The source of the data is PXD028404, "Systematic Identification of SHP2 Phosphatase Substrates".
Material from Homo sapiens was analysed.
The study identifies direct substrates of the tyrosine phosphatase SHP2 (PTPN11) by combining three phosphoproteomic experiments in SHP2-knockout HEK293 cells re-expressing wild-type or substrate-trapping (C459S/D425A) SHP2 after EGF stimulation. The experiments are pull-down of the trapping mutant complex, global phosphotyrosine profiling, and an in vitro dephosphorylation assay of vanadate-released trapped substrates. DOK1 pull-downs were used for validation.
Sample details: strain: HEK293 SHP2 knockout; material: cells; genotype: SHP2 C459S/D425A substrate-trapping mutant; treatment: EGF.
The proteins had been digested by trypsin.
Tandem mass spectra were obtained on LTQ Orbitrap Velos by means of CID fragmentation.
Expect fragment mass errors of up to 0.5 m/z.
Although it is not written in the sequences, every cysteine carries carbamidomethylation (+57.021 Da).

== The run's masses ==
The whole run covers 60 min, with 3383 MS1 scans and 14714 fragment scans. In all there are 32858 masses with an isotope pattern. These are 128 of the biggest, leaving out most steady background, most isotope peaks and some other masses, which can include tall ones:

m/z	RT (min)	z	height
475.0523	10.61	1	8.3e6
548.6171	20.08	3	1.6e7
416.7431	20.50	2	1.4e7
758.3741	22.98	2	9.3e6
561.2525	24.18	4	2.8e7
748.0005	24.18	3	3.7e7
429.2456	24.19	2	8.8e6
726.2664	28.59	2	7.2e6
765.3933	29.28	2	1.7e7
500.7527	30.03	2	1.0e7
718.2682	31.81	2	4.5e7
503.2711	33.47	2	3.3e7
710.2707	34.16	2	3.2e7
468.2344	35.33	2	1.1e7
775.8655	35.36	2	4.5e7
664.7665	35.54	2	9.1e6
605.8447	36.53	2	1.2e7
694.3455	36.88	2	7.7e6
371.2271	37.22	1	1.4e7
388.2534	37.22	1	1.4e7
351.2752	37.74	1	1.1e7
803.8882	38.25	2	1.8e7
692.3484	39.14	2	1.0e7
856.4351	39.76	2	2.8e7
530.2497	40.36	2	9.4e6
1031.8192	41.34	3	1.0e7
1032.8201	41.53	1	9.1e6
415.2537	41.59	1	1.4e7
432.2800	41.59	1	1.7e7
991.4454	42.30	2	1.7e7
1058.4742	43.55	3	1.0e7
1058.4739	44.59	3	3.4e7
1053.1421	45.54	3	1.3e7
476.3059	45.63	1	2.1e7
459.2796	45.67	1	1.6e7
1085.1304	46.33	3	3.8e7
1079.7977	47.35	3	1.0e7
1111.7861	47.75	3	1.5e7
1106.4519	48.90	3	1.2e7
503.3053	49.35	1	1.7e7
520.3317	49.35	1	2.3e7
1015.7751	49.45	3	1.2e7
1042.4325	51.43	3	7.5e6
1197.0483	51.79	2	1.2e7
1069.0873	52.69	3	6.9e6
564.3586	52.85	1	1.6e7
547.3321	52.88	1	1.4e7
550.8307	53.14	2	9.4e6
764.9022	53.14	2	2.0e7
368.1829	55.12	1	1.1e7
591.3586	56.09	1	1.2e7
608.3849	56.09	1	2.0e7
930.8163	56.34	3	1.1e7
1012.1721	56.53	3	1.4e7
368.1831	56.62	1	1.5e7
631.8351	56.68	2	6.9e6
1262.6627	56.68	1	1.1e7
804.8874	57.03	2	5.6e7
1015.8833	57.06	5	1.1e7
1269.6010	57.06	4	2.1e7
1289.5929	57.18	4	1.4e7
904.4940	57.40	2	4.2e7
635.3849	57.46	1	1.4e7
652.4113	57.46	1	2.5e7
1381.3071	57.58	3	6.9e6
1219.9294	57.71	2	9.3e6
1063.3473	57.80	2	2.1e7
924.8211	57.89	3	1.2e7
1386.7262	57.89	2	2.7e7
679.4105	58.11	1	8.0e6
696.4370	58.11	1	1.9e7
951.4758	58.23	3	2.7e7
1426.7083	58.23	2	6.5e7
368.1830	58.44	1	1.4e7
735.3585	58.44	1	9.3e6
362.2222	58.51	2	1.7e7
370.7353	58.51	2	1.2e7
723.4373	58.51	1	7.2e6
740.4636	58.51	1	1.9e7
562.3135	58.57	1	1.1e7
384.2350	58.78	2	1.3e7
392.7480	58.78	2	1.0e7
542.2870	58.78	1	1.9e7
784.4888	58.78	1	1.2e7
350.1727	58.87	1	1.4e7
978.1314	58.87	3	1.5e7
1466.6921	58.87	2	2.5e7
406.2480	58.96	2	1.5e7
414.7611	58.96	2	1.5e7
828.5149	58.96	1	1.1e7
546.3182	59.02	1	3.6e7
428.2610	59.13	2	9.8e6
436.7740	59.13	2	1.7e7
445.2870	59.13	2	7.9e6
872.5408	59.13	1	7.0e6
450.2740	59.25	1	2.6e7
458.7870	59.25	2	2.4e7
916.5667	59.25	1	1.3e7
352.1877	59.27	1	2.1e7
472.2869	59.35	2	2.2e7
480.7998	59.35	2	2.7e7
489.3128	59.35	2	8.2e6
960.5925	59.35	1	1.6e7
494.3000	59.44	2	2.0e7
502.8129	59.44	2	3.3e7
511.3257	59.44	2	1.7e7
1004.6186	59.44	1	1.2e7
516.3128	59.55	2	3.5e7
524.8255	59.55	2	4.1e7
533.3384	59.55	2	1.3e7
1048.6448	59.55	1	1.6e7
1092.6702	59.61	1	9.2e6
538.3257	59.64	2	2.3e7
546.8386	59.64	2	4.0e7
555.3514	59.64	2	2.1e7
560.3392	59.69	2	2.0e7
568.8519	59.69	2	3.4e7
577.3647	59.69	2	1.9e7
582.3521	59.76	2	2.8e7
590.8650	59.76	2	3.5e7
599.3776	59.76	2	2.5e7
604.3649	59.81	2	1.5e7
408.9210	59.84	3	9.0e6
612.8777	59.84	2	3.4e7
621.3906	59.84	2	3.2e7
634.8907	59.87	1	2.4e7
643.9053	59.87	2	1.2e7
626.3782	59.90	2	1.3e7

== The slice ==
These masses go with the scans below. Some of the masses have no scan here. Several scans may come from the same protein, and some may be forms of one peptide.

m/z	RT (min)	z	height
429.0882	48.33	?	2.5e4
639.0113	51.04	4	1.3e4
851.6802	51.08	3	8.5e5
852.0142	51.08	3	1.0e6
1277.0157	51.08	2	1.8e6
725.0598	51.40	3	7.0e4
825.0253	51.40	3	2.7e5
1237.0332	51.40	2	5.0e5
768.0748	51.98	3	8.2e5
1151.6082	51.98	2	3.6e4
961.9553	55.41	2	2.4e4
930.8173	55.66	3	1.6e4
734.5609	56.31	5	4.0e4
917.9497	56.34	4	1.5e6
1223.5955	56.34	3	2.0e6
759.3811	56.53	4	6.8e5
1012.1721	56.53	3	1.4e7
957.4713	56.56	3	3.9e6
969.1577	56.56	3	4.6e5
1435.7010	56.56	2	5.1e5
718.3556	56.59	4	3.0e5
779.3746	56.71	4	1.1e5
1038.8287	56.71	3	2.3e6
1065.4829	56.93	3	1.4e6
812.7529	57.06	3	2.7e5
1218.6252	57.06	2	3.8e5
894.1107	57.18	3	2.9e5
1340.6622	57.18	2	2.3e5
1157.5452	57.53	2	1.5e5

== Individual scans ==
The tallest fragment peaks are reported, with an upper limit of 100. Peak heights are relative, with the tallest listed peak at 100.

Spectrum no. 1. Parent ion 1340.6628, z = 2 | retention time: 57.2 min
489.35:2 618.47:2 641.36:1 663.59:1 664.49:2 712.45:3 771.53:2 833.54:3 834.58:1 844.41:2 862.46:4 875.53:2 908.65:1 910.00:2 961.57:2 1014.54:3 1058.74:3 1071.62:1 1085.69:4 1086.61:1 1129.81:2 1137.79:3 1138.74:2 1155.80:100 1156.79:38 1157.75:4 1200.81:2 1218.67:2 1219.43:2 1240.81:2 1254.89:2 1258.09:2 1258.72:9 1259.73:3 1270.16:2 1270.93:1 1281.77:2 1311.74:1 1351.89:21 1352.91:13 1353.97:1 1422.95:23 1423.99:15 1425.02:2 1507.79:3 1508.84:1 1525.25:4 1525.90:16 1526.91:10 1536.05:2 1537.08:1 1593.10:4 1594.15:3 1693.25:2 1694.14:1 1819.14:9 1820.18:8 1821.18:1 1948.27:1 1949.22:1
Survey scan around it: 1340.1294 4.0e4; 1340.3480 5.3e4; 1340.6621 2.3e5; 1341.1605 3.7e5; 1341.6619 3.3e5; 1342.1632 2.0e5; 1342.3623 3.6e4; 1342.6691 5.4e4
Proposed peptides:
1. EDPIYDEPEGLAPVPPQGLYDLPR (99%)
From: Docking protein 1 (DOK1, Q99704)
What each peak is:
1155.80 → y10
1156.79 → y10 isotope
1422.95 → y13
1351.89 → y12
1525.90 → b14
1423.99 → y13 isotope
1352.91 → y12 isotope
1526.91 → b14 isotope
1819.14 → y17
1258.72 → b11
1820.18 → y17 isotope
1593.10 → y15
862.46 → b7
1259.73 → b11 isotope
1507.79 → b14-H2O
1594.15 → y15 isotope
1137.79 → y10-H2O
1058.74 → y9
833.54 → y7
618.47 → b5
844.41 → b7-H2O
1254.89 → y11
1311.74 → b12-H2O

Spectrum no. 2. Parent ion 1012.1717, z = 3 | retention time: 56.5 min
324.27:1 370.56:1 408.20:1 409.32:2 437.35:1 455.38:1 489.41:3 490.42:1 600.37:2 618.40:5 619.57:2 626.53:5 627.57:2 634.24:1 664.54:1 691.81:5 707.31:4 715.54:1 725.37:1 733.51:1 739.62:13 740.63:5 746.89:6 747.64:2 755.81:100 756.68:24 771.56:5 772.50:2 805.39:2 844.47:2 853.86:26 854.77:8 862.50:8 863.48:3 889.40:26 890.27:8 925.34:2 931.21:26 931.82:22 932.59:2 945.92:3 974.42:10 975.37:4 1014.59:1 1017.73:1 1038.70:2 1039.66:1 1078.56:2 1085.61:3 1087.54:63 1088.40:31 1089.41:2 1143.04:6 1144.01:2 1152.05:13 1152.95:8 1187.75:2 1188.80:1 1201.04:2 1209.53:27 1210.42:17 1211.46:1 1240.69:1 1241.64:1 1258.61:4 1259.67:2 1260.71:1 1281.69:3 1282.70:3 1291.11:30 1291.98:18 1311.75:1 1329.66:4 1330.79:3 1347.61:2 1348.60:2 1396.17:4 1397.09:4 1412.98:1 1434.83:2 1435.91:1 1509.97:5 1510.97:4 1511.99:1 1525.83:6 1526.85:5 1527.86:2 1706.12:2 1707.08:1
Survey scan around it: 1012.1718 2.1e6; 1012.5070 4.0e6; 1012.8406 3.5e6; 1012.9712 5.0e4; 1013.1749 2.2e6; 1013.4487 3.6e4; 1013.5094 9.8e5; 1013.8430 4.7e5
Compared with scan 1, the neutral mass is about 354.18 Da heavier. Shared peaks include that scan's b5, b7, b11 and b14. Shifted by that mass: that scan's y10 to 1509.97 (y13 here).
Proposed peptides:
1. EDPIYDEPEGLAPVPPQGLYDLPREPK (99%)
From: Docking protein 1 (DOK1, Q99704)
What each peak is:
755.81 → y13 2+
1087.54 → y20 2+
1291.11 → y23 2+
1209.53 → y22 2+
853.86 → y15 2+
889.40 → y16 2+
931.21 → y25 3+
1152.05 → y21 2+
739.62 → y6
974.42 → y18 2+
862.50 → b7
1525.83 → b14
1526.85 → b14 isotope
618.40 → b5
626.53 → y5
740.63 → y6 isotope
1509.97 → y13
1329.66 → b12
1510.97 → y13 isotope
1258.61 → b11
863.48 → b7 isotope
945.92 → y17 2+
1330.79 → b12 isotope
844.47 → b7-H2O
1259.67 → b11 isotope
1347.61 → y24 2+
619.57 → b5 isotope
627.57 → y5 isotope

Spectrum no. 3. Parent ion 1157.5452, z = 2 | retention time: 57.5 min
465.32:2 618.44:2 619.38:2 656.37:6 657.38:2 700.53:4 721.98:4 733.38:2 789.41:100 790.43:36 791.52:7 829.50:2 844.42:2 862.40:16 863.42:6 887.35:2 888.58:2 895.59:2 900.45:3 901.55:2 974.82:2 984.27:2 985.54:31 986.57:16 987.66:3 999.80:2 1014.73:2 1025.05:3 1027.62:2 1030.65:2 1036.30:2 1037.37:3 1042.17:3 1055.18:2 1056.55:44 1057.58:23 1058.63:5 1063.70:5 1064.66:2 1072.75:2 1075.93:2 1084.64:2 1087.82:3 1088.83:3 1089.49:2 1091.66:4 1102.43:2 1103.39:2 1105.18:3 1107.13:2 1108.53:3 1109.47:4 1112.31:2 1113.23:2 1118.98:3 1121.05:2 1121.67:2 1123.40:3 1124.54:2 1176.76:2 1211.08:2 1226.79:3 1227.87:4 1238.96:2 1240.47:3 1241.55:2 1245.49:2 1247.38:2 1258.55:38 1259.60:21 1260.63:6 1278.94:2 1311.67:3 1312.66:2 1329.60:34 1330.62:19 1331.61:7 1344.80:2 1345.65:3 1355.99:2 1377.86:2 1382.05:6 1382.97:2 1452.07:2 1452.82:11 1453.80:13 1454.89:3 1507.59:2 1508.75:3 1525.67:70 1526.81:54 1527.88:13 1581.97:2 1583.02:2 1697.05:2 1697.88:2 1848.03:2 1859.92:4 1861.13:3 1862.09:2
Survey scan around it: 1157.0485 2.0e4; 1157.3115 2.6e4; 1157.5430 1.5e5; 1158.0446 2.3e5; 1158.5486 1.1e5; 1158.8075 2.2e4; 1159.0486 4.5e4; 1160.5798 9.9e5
Relative to scan 1, this peptide measures about 366.24 Da lighter. Recurring here: that scan's b5, b7, b11 and b14. Moved by the same mass: scan 1's y10 to 789.41 (y7 here), y11 to 888.58 (y8 here), y12 to 985.54 (y9 here), y13 to 1056.55 (y10 here), y15 to 1226.79 (y12 here).
Proposed peptides:
1. EDPIYDEPEGLAPVPPQGLYD (99%)
From: Docking protein 1 (DOK1, Q99704)
What each peak is:
789.41 → y7
1525.67 → b14
1526.81 → b14 isotope
1056.55 → y10
1258.55 → b11
790.43 → y7 isotope
1329.60 → b12
985.54 → y9
1057.58 → y10 isotope
1259.60 → b11 isotope
1330.62 → b12 isotope
862.40 → b7
986.57 → y9 isotope
1452.82 → y14
863.42 → b7 isotope
1859.92 → y17
1226.79 → y12
1240.47 → b11-H2O
1311.67 → b12-H2O
618.44 → b5
888.58 → y8
1241.55 → b11-H2O isotope
1312.66 → b12-H2O isotope

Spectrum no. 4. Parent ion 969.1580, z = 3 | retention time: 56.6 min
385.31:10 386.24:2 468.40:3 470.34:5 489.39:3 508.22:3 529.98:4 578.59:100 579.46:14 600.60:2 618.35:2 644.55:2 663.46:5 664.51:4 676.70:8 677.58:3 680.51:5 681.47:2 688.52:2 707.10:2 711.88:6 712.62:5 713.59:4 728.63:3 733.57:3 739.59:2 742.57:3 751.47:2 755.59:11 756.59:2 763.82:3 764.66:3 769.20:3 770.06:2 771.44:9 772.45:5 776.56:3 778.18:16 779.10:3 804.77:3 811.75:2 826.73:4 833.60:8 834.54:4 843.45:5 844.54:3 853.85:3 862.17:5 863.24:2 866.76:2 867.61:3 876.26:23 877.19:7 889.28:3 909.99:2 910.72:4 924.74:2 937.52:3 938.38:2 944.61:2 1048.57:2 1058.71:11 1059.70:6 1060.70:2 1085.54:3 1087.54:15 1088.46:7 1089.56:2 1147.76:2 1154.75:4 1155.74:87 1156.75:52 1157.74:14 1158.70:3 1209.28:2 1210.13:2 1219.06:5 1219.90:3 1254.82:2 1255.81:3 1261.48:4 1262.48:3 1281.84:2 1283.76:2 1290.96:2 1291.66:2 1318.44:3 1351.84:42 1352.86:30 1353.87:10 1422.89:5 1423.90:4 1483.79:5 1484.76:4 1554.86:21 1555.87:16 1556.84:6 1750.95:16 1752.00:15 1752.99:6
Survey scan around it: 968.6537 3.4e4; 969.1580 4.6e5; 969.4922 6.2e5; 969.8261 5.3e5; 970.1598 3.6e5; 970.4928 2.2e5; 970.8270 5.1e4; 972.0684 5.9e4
Compared with scan 1, this peptide measures about 225.14 Da heavier. Recurring here: that scan's y7, y9, y10, y11, y12 and y13. Shifted by that mass: that scan's b5 to 843.45 (b7 here), b7 to 1087.54 (b9 here), b11 to 1483.79 (b13 here), b14 to 1750.95 (b16 here).
Proposed peptides:
1. PKEDPIYDEPEGLAPVPPQGLYDLPR (99%)
From: Docking protein 1 (DOK1, Q99704)
What each peak is:
578.59 → y10 2+
1155.74 → y10
1156.75 → y10 isotope
1351.84 → y12
1352.86 → y12 isotope
876.26 → b16 2+
1554.86 → b14
778.18 → b14 2+
1555.87 → b14 isotope
1750.95 → b16
1752.00 → b16 isotope
1087.54 → b9
1058.71 → y9
385.31 → y3
833.60 → y7
676.70 → y12 2+
1088.46 → b9 isotope
1059.70 → y9 isotope
1483.79 → b13
470.34 → b4
1422.89 → y13
843.45 → b7
680.51 → b6
834.54 → y7 isotope
1484.76 → b13 isotope
1423.90 → y13 isotope
844.54 → b7 isotope
742.57 → b13 2+
776.56 → y6
1254.82 → y11
681.47 → b6 isotope
924.74 → b17 2+
386.24 → y3 isotope

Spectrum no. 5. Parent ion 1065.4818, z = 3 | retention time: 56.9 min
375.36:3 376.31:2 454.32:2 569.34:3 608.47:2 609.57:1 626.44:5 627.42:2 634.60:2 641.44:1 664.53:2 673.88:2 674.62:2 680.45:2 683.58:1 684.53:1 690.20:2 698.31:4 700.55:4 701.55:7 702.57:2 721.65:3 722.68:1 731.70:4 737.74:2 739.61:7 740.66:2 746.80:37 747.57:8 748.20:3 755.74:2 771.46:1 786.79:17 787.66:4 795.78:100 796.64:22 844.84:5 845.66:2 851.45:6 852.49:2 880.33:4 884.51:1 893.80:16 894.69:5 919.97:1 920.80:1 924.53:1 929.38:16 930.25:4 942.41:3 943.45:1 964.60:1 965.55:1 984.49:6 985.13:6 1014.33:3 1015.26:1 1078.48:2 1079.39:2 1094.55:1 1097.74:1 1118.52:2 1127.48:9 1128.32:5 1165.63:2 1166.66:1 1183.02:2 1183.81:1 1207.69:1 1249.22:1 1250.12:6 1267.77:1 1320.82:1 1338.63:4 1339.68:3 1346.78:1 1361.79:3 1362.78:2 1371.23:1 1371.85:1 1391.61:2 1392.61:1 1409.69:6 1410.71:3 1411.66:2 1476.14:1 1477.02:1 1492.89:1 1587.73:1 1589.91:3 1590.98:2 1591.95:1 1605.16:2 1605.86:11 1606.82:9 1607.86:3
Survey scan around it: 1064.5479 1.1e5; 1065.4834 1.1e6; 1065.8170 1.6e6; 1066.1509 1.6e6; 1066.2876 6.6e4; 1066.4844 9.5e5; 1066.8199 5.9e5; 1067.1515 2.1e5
Proposed peptides:
1. EDPIY(+79.97)DEPEGLAPVPPQGLY(+79.97)DLPREPK (99%)
From: Docking protein 1 (DOK1, Q99704)
What each peak is:
795.78 → y13 2+
746.80 → y12 2+
786.79 → y13-H2O 2+
893.80 → y15 2+
929.38 → y16 2+
1605.86 → b14
1127.48 → y20 2+
1606.82 → b14 isotope
739.61 → y6
1409.69 → b12
626.44 → y5
698.31 → b5
1338.63 → b11
1410.71 → b12 isotope
1589.91 → y13
1361.79 → y23-H2O 2+
1014.33 → y18 2+
942.41 → b7
1339.68 → b11 isotope
721.65 → y6-H2O
740.66 → y6 isotope
1590.98 → y13 isotope
627.42 → y5 isotope
722.68 → y6-H2O isotope
943.45 → b7 isotope

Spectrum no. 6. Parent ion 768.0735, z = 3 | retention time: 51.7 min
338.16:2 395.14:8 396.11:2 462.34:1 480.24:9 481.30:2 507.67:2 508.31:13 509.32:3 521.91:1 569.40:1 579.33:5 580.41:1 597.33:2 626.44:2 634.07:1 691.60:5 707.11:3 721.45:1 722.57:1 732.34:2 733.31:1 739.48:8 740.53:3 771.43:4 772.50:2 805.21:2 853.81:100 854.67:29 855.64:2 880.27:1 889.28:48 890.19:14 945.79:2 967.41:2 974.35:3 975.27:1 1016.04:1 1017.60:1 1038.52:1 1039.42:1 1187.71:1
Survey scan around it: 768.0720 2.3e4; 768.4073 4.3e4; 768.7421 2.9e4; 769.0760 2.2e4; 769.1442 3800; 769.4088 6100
Relative to scan 2, the neutral mass is about 732.29 Da lighter. The peaks in common include that scan's y5, y6, y15 2+, y16 2+, y17 2+ and y18 2+. Moved by the same mass: that scan's b12 to 597.33 (b6 here).
Proposed peptides:
1. EPEGLAPVPPQGLYDLPREPK (99%)
From: Docking protein 1 (DOK1, Q99704)
What each peak is:
853.81 → y15 2+
889.28 → y16 2+
508.31 → b5-H2O
395.14 → b4-H2O
739.48 → y6
579.33 → b6-H2O
707.11 → y12 2+
740.53 → y6 isotope
974.35 → y18 2+
945.79 → y17 2+
338.16 → b3-H2O
597.33 → b6
626.44 → y5
396.11 → b4-H2O isotope
580.41 → b6-H2O isotope
1187.71 → y10

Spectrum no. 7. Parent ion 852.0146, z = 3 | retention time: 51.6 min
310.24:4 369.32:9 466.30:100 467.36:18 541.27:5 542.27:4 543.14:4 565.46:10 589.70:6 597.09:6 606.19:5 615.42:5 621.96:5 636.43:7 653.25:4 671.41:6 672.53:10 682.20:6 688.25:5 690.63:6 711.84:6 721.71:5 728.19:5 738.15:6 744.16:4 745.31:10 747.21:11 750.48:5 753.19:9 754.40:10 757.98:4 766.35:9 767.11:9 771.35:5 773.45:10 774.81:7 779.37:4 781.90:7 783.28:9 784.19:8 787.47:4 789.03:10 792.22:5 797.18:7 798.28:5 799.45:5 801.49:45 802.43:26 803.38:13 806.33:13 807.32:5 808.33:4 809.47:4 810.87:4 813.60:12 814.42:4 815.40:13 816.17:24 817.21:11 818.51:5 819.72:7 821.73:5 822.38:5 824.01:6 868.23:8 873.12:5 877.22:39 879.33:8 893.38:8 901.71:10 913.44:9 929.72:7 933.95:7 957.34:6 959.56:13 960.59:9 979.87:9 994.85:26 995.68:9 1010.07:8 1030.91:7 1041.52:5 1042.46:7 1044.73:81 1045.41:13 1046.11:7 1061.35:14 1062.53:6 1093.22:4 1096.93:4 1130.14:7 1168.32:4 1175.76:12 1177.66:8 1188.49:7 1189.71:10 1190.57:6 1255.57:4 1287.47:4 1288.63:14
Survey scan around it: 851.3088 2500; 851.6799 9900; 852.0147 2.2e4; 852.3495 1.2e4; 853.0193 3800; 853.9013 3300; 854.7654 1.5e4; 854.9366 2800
Proposed peptides:
1. EEGY(+79.97)ELPYNPAT(+79.97)DDYAVPPPR isolated at M+1 (45%)
2. EEGY(+79.97)ELPYNPATDDY(+79.97)AVPPPR isolated at M+1 (35%)
3. EEGY(+79.97)ELPYN(+0.98)PATDDY(+79.97)AVPPPR (10%)
4. EEGY(+79.97)ELPY(+79.97)NPATDDYAVPPPR isolated at M+1 (5%)
From: Docking protein 1 (DOK1, Q99704)
What each peak is (first sequence):
466.30 → y4
1044.73 → b17 2+
801.49 → b6
877.22 → y15 2+
802.43 → b6 isotope
994.85 → b16 2+
467.36 → y4 isotope
1061.35 → b8
959.56 → b15 2+
747.21 → y13 2+
672.53 → b11 2+
773.45 → a6
565.46 → y5
369.32 → y3
783.28 → b6-H2O
636.43 → y6
1062.53 → b8 isotope
688.25 → b5
541.27 → b4-H2O

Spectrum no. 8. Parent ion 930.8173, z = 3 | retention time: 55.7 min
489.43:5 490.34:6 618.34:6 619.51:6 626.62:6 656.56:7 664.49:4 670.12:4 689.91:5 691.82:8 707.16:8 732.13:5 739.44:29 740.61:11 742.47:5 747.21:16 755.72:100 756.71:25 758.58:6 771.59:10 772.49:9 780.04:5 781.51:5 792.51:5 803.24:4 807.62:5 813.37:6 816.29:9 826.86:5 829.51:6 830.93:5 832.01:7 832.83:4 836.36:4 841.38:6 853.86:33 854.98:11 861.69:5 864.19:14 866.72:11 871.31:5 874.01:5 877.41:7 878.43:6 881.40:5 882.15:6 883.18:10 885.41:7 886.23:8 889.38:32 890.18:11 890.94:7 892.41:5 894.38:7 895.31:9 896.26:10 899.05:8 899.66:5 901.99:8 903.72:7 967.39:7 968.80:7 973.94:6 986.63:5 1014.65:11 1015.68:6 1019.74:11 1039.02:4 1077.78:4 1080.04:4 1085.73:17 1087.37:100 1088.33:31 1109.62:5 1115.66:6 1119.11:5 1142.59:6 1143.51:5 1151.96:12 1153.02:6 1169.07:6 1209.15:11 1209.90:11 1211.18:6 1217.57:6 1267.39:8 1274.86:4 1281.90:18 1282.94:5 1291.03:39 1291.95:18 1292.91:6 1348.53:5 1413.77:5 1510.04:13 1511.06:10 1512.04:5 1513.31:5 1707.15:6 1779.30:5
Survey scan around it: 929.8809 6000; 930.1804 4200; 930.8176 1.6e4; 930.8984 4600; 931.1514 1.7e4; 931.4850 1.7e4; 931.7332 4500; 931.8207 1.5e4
Relative to scan 2, the neutral mass is about 244.06 Da lighter. The peaks in common include scan 2's y13, y13 2+, y15 2+, y16 2+, y20 2+, y21 2+, y22 2+ and y23 2+. Moved by the same mass: that scan's b7 to 618.34 (b5 here), b11 to 1014.65 (b9 here), b12 to 1085.73 (b10 here), b14 to 1281.90 (b12 here).
Proposed peptides:
1. PIYDEPEGLAPVPPQGLYDLPREPK (99%)
From: Docking protein 1 (DOK1, Q99704)
What each peak is:
755.72 → y13 2+
1087.37 → y20 2+
1291.03 → y23 2+
853.86 → y15 2+
889.38 → y16 2+
739.44 → y6
1281.90 → b12
1085.73 → b10
1510.04 → y13
1151.96 → y21 2+
1209.15 → y22 2+
1014.65 → b9
740.61 → y6 isotope
1511.06 → y13 isotope
707.16 → y12 2+
1015.68 → b9 isotope
618.34 → b5
626.62 → y5
489.43 → b4
1282.94 → b12 isotope

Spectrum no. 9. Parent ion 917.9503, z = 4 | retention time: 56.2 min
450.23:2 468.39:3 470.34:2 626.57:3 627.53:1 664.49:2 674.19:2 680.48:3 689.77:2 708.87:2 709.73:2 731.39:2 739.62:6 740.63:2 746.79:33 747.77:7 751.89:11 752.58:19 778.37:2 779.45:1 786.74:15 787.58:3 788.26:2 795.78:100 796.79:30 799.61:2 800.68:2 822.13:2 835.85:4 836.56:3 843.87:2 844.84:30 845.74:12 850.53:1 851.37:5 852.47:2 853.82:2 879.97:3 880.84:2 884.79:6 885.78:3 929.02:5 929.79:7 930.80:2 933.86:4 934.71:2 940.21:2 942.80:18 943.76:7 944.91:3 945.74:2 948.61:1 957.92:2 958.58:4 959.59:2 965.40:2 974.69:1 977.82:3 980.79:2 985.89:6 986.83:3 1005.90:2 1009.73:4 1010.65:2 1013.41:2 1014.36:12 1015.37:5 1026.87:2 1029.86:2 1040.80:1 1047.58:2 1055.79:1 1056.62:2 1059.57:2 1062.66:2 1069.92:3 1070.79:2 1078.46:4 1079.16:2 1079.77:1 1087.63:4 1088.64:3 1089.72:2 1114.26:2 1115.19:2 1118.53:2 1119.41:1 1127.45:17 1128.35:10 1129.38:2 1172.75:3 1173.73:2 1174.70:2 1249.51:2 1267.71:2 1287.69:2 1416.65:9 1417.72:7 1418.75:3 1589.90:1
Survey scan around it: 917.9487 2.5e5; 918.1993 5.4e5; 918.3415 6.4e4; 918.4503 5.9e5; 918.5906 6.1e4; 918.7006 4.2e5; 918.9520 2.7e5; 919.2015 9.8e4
Compared with scan 5, the neutral mass is about 474.35 Da heavier. The peaks in common include that scan's y6, y12 2+, y13 2+, y16 2+, y18 2+ and y20 2+. Shifted by that mass: scan 5's b5 to 1172.75 (b10 here), b7 to 1416.65 (b12 here).
Proposed peptides:
1. LTDPKEDPIYDEPEGLAPVPPQGLY(+79.97)DLPREPK (99%)
From: Docking protein 1 (DOK1, Q99704)
What each peak is:
795.78 → y13 2+
746.79 → y12 2+
844.84 → y14 2+
942.80 → b17 2+
1127.45 → y20 2+
1014.36 → y18 2+
751.89 → y20 3+
1416.65 → b12
1417.72 → b12 isotope
739.62 → y6
929.02 → y16 2+
1078.46 → y19 2+
1172.75 → b10
1173.73 → b10 isotope
740.63 → y6 isotope
1287.69 → b11

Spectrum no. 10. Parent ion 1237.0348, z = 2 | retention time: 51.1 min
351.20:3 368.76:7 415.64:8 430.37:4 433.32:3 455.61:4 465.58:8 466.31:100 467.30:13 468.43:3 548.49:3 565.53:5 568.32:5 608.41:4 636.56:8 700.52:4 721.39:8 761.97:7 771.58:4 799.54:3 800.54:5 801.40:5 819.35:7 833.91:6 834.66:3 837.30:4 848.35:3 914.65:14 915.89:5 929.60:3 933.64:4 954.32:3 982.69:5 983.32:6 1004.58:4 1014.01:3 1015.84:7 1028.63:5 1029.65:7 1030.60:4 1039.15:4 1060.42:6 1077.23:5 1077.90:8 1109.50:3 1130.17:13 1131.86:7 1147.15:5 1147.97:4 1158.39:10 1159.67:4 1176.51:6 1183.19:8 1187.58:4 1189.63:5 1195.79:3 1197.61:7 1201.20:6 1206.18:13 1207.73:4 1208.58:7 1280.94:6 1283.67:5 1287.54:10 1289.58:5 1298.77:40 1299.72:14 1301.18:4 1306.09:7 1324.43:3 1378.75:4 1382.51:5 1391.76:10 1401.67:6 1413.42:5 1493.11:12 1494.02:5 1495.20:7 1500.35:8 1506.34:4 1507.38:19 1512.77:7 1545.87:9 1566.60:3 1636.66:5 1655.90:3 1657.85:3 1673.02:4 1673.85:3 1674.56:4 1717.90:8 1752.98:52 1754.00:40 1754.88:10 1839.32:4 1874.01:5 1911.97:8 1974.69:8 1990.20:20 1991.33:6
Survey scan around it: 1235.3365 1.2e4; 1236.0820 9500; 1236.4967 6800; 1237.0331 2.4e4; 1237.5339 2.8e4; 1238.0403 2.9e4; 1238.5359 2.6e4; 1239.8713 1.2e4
Proposed peptides:
1. EEGYELPY(+79.97)NPATDDYAVPPPR (98%)
From: Docking protein 1 (DOK1, Q99704)
What each peak is:
466.31 → y4
1752.98 → y15
1754.00 → y15 isotope
1298.77 → y12
914.65 → y8
1299.72 → y12 isotope
467.30 → y4 isotope
1158.39 → b9-NH3
721.39 → b6
636.56 → y6
1029.65 → y9
565.53 → y5
800.54 → b7-H2O
1674.56 → b14
933.64 → y16 2+
1030.60 → y9 isotope
608.41 → b5
548.49 → y5-NH3
1655.90 → y14
799.54 → y7

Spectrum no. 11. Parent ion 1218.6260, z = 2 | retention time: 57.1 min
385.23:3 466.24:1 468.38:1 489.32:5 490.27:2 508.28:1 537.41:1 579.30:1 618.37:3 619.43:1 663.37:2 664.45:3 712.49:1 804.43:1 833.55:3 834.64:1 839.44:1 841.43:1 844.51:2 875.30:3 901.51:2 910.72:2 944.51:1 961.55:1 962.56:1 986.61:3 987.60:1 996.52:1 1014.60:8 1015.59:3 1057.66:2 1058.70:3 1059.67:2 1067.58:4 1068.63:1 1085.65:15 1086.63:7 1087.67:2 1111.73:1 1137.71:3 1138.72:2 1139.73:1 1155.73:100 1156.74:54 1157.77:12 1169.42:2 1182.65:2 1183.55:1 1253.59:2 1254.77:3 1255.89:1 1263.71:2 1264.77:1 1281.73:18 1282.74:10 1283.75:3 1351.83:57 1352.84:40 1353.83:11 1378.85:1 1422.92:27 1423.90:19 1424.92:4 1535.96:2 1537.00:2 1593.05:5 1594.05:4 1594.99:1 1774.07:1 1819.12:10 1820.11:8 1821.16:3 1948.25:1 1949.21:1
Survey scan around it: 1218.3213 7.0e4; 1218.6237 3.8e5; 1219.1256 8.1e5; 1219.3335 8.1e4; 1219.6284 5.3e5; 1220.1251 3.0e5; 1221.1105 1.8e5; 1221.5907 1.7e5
Compared with scan 1, this peptide measures about 244.07 Da lighter. Shared peaks include scan 1's y7, y9, y10, y11, y12, y13, y15 and y17. Moved by the same mass: scan 1's b7 to 618.37 (b5 here), b11 to 1014.60 (b9 here), b14 to 1281.73 (b12 here).
Proposed peptides:
1. PIYDEPEGLAPVPPQGLYDLPR (99%)
From: Docking protein 1 (DOK1, Q99704)
What each peak is:
1155.73 → y10
1351.83 → y12
1156.74 → y10 isotope
1352.84 → y12 isotope
1422.92 → y13
1423.90 → y13 isotope
1281.73 → b12
1085.65 → b10
1282.74 → b12 isotope
1819.12 → y17
1820.11 → y17 isotope
1014.60 → b9
1086.63 → b10 isotope
489.32 → b4
1593.05 → y15
1067.58 → b10-H2O
1594.05 → y15 isotope
1058.70 → y9
1137.71 → y10-H2O
618.37 → b5
833.55 → y7
1015.59 → b9 isotope
1254.77 → y11
385.23 → y3
986.61 → a9
1059.67 → y9 isotope
1263.71 → b12-H2O
663.37 → y5
1182.65 → b11
844.51 → b7
490.27 → b4 isotope
1068.63 → b10-H2O isotope
1264.77 → b12-H2O isotope
1255.89 → y11 isotope
834.64 → y7 isotope
1183.55 → b11 isotope
619.43 → b5 isotope

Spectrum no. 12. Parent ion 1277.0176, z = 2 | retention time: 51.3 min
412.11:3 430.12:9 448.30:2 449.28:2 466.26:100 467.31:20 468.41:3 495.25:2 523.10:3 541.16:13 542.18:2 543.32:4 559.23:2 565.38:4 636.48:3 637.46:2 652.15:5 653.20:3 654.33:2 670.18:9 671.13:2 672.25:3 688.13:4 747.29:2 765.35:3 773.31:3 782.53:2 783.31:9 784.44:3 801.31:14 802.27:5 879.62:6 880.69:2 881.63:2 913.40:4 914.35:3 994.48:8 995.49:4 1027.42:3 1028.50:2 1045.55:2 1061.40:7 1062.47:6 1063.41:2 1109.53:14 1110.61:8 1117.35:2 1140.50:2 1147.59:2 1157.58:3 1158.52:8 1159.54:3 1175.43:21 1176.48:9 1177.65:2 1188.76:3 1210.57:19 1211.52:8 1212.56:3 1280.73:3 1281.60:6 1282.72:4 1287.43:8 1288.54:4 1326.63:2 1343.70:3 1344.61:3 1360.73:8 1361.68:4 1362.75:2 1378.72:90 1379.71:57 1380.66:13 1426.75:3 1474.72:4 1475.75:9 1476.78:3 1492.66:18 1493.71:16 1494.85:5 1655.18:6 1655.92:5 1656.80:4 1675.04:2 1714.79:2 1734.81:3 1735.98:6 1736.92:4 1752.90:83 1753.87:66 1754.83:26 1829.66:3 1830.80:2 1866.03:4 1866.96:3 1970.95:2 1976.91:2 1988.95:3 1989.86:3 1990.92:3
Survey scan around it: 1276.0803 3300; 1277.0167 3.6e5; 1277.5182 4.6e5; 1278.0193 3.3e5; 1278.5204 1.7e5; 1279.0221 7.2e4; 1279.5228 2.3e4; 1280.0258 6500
Compared with scan 10, the neutral mass is about 79.97 Da heavier. The peaks in common include scan 10's y4, y5, y6 and y15. Shifted by that mass: scan 10's b5 to 688.13, b6 to 801.31, y8 to 994.48, y9 to 1109.53, y12 to 1378.72.
Proposed peptides:
1. EEGY(+79.97)ELPYNPATDDY(+79.97)AVPPPR (99%)
From: Docking protein 1 (DOK1, Q99704)
What each peak is:
466.26 → y4
1378.72 → y12
1752.90 → y15
1753.87 → y15 isotope
1379.71 → y12 isotope
1175.43 → b9
467.31 → y4 isotope
1210.57 → y10
1492.66 → y13
1493.71 → y13 isotope
801.31 → b6
1109.53 → y9
541.16 → b4-H2O
670.18 → b5-H2O
1475.75 → y13-NH3
1176.48 → b9 isotope
783.31 → b6-H2O
1211.52 → y10 isotope
1158.52 → b9-NH3
994.48 → y8
1110.61 → y9 isotope
1061.40 → b8
1281.60 → y11
802.27 → b6 isotope
565.38 → y5
1282.72 → y11 isotope
688.13 → b5
1474.72 → y13-H2O
1866.03 → y16
995.49 → y8 isotope
636.48 → y6
1734.81 → y15-H2O
784.44 → b6-H2O isotope
1157.58 → b9-H2O
773.31 → a6
1159.54 → b9-NH3 isotope
1476.78 → y13-NH3 isotope
1343.70 → b11
1866.96 → y16 isotope
671.13 → b5-H2O isotope
559.23 → b4
448.30 → y4-H2O
637.46 → y6 isotope
1976.91 → y17-H2O

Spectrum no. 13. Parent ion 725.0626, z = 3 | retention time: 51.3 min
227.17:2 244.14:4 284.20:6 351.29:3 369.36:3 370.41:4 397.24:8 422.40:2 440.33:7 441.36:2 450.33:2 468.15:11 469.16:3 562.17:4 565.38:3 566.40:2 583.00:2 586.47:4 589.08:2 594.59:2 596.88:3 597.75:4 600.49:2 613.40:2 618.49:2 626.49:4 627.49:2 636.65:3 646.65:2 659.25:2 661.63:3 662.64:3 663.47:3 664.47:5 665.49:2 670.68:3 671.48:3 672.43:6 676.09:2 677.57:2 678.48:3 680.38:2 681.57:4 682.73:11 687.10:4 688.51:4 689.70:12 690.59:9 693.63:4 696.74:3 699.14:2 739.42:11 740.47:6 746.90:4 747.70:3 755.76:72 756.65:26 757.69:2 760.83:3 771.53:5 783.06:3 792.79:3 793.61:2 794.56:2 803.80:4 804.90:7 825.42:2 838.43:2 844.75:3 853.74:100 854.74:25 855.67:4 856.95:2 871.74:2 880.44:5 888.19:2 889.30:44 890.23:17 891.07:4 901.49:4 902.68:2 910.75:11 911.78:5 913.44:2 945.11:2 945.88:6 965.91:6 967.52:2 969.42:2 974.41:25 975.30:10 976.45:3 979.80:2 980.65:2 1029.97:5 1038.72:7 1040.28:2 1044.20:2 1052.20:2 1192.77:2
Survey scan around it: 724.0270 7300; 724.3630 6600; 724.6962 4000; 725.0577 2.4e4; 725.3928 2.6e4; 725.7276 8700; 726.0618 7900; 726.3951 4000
Compared with scan 6, this peptide measures about 129.03 Da lighter. Recurring here: scan 6's y5, y6, y15 2+, y16 2+ and y18 2+. Shifted by that mass: scan 6's b6 to 468.15 (b5 here).
Proposed peptides:
1. PEGLAPVPPQGLYDLPREPK (99%)
From: Docking protein 1 (DOK1, Q99704)
What each peak is:
853.74 → y15 2+
755.76 → y13 2+
889.30 → y16 2+
974.41 → y18 2+
739.42 → y6
468.15 → b5
397.24 → b4
1038.72 → y19 2+
740.47 → y6 isotope
284.20 → b3
664.47 → b7
244.14 → y2
626.49 → y5
565.38 → b6
469.16 → b5 isotope
665.49 → b7 isotope
450.33 → b5-H2O

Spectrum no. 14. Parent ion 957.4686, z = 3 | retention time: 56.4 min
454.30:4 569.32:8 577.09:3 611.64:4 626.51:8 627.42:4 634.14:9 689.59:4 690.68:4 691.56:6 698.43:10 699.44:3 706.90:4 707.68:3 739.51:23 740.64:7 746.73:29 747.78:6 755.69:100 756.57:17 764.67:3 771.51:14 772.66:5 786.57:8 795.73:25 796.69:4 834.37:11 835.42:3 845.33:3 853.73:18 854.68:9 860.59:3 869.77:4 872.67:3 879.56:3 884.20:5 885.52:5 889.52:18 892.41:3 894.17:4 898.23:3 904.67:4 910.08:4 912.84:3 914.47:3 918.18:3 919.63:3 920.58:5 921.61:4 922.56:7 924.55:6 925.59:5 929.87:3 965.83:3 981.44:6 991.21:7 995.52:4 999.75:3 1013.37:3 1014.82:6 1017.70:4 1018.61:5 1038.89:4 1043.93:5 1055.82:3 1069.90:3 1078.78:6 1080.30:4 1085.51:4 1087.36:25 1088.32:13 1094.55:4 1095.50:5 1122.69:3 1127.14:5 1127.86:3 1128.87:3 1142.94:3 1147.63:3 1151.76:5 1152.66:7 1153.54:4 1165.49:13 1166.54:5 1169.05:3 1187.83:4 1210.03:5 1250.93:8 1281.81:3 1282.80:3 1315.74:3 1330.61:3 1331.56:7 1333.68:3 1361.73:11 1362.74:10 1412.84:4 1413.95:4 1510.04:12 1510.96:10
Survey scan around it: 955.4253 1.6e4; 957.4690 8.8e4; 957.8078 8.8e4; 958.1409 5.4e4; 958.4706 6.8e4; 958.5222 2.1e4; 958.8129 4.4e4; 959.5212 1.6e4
Against scan 8, the neutral mass is about 79.95 Da heavier. Shared peaks include scan 8's y5, y6, y13, y13 2+, y15 2+ and y20 2+. Moved by the same mass: scan 8's b4 to 569.32, b5 to 698.43, b9 to 1094.55, b10 to 1165.49, b12 to 1361.73.
Proposed peptides:
1. PIY(+79.97)DEPEGLAPVPPQGLYDLPREPK (99%)
From: Docking protein 1 (DOK1, Q99704)
What each peak is:
755.69 → y13 2+
746.73 → y13-H2O 2+
1087.36 → y20 2+
739.51 → y6
853.73 → y15 2+
1165.49 → b10
1510.04 → y13
1361.73 → b12
1510.96 → y13 isotope
698.43 → b5
626.51 → y5
569.32 → b4
740.64 → y6 isotope
924.55 → b7
981.44 → b8
1166.54 → b10 isotope
1094.55 → b9
1187.83 → y10
1413.95 → y12 isotope
627.42 → y5 isotope
1017.70 → y8
1412.84 → y12
454.30 → b3
1315.74 → y11
699.44 → b5 isotope
1147.63 → b10-H2O

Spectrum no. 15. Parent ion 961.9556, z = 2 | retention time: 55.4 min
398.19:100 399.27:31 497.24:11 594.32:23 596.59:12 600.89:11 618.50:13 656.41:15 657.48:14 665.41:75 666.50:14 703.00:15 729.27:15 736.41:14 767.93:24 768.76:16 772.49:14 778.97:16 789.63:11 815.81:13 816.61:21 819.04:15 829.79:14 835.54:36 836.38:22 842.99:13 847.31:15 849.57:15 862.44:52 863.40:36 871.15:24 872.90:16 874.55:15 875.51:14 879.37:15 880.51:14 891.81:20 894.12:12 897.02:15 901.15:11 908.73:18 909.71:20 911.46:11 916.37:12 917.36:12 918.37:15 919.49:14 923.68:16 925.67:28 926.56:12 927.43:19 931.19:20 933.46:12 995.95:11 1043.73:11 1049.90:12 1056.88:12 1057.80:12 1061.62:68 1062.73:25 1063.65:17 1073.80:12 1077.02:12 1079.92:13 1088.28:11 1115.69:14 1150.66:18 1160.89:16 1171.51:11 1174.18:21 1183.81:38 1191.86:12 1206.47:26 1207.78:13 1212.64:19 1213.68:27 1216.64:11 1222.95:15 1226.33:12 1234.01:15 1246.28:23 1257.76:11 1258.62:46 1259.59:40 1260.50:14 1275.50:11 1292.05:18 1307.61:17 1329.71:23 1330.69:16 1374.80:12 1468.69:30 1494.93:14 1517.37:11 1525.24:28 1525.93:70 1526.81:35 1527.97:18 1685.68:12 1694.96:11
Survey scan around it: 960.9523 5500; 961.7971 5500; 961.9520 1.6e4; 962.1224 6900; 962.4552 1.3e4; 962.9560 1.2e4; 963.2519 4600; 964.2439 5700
Compared with scan 3, the neutral mass is about 391.18 Da lighter. Shared peaks include scan 3's b5, b7, b11, b12 and b14. Moved by the same mass: that scan's y7 to 398.19 (y4 here), y8 to 497.24 (y5 here), y9 to 594.32 (y6 here), y10 to 665.41 (y7 here), y12 to 835.54 (y9 here).
Proposed peptides:
1. EDPIYDEPEGLAPVPPQG (90%)
From: Docking protein 1 (DOK1, Q99704)
What each peak is:
398.19 → y4
665.41 → y7
1525.93 → b14
1061.62 → y11
862.44 → b7
1258.62 → b11
1259.59 → b11 isotope
835.54 → y9
863.40 → b7 isotope
1526.81 → b14 isotope
399.27 → y4 isotope
1468.69 → y14
1062.73 → y11 isotope
1329.71 → b12
594.32 → y6
836.38 → y9 isotope
1330.69 → b12 isotope
666.50 → y7 isotope
618.50 → b5
497.24 → y5

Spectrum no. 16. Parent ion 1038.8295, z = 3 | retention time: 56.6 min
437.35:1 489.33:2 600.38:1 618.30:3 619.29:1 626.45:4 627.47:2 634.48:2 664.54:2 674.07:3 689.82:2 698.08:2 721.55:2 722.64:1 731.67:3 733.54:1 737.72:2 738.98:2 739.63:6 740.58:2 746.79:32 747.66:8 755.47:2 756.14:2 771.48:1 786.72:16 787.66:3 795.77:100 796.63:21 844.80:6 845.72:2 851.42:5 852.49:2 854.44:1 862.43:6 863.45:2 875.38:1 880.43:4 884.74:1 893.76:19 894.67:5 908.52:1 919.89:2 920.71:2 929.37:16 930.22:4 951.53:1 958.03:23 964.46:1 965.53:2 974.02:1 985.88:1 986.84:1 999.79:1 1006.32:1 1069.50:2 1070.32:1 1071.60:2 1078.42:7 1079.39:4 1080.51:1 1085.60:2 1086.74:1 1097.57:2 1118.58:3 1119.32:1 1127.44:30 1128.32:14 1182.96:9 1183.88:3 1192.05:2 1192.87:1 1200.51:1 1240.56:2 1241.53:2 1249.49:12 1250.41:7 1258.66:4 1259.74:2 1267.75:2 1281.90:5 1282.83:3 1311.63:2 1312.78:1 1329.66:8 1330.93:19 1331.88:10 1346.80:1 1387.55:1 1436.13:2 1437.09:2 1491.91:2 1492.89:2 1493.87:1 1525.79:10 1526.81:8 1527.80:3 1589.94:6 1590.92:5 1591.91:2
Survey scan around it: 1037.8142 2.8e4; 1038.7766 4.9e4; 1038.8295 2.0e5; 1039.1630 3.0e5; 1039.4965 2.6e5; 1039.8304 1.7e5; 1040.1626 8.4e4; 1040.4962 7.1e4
Against scan 5, the neutral mass is about 79.96 Da lighter. Shared peaks include scan 5's y5, y6, y12 2+, y13, y13 2+, y15 2+ and y16 2+. Moved by the same mass: scan 5's b5 to 618.30, b7 to 862.43, b11 to 1258.66, b12 to 1329.66, b14 to 1525.79.
Proposed peptides:
1. EDPIYDEPEGLAPVPPQGLY(+79.97)DLPREPK (99%)
From: Docking protein 1 (DOK1, Q99704)
What each peak is:
795.77 → y13 2+
746.79 → y12 2+
1127.44 → y20 2+ or b10-H2O
893.76 → y15 2+
1330.93 → y23 2+
929.37 → y16 2+
786.72 → y13-H2O 2+
1249.49 → y22 2+
1525.79 → b14
1182.96 → y21-H2O 2+ or y21-NH3 2+
1526.81 → b14 isotope
1329.66 → b12
862.43 → b7
739.63 → y6
1589.94 → y13
1590.92 → y13 isotope
626.45 → y5
1258.66 → b11
618.30 → b5
863.45 → b7 isotope
634.48 → y10 2+
1259.74 → b11 isotope
740.58 → y6 isotope
627.47 → y5 isotope
619.29 → b5 isotope

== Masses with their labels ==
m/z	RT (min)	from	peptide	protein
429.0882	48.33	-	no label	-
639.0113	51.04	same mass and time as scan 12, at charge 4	EEGY(+79.97)ELPYNPATDDY(+79.97)AVPPPR	DOK1
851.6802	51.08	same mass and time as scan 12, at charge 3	EEGY(+79.97)ELPYNPATDDY(+79.97)AVPPPR	DOK1
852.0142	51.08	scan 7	EEGY(+79.97)ELPYNPAT(+79.97)DDYAVPPPR isolated at M+1 (modification uncertain)	DOK1
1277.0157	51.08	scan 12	EEGY(+79.97)ELPYNPATDDY(+79.97)AVPPPR	DOK1
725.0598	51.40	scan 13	PEGLAPVPPQGLYDLPREPK	DOK1
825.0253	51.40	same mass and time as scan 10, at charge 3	EEGYELPY(+79.97)NPATDDYAVPPPR	DOK1
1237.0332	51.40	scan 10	EEGYELPY(+79.97)NPATDDYAVPPPR	DOK1
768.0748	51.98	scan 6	EPEGLAPVPPQGLYDLPREPK	DOK1
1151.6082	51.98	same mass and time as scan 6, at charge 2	EPEGLAPVPPQGLYDLPREPK	DOK1
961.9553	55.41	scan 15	EDPIYDEPEGLAPVPPQG	DOK1
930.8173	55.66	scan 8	PIYDEPEGLAPVPPQGLYDLPREPK	DOK1
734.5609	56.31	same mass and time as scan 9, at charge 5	LTDPKEDPIYDEPEGLAPVPPQGLY(+79.97)DLPREPK	DOK1
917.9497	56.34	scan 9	LTDPKEDPIYDEPEGLAPVPPQGLY(+79.97)DLPREPK	DOK1
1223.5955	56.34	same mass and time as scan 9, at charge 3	LTDPKEDPIYDEPEGLAPVPPQGLY(+79.97)DLPREPK	DOK1
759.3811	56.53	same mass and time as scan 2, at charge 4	EDPIYDEPEGLAPVPPQGLYDLPREPK	DOK1
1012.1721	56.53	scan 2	EDPIYDEPEGLAPVPPQGLYDLPREPK	DOK1
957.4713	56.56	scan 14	PIY(+79.97)DEPEGLAPVPPQGLYDLPREPK	DOK1
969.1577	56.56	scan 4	PKEDPIYDEPEGLAPVPPQGLYDLPR	DOK1
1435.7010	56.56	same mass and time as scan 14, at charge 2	PIY(+79.97)DEPEGLAPVPPQGLYDLPREPK	DOK1
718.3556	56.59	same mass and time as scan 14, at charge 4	PIY(+79.97)DEPEGLAPVPPQGLYDLPREPK	DOK1
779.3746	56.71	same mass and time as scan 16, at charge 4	EDPIYDEPEGLAPVPPQGLY(+79.97)DLPREPK	DOK1
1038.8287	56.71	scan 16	EDPIYDEPEGLAPVPPQGLY(+79.97)DLPREPK	DOK1
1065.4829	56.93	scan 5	EDPIY(+79.97)DEPEGLAPVPPQGLY(+79.97)DLPREPK	DOK1
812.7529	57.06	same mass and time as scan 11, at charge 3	PIYDEPEGLAPVPPQGLYDLPR	DOK1
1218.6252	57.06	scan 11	PIYDEPEGLAPVPPQGLYDLPR	DOK1
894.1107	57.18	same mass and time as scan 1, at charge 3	EDPIYDEPEGLAPVPPQGLYDLPR	DOK1
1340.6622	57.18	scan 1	EDPIYDEPEGLAPVPPQGLYDLPR	DOK1
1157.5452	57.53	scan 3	EDPIYDEPEGLAPVPPQGLYD	DOK1

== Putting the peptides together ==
- Scans 1, 2, 3, 4, 5, 6, 7, 8, 9, 10, 11, 12, 13, 14, 15 and 16: 11 peptides of Docking protein 1 (DOK1, Q99704). These scans cover residues 353-384 and 395-415 of its 481 residues.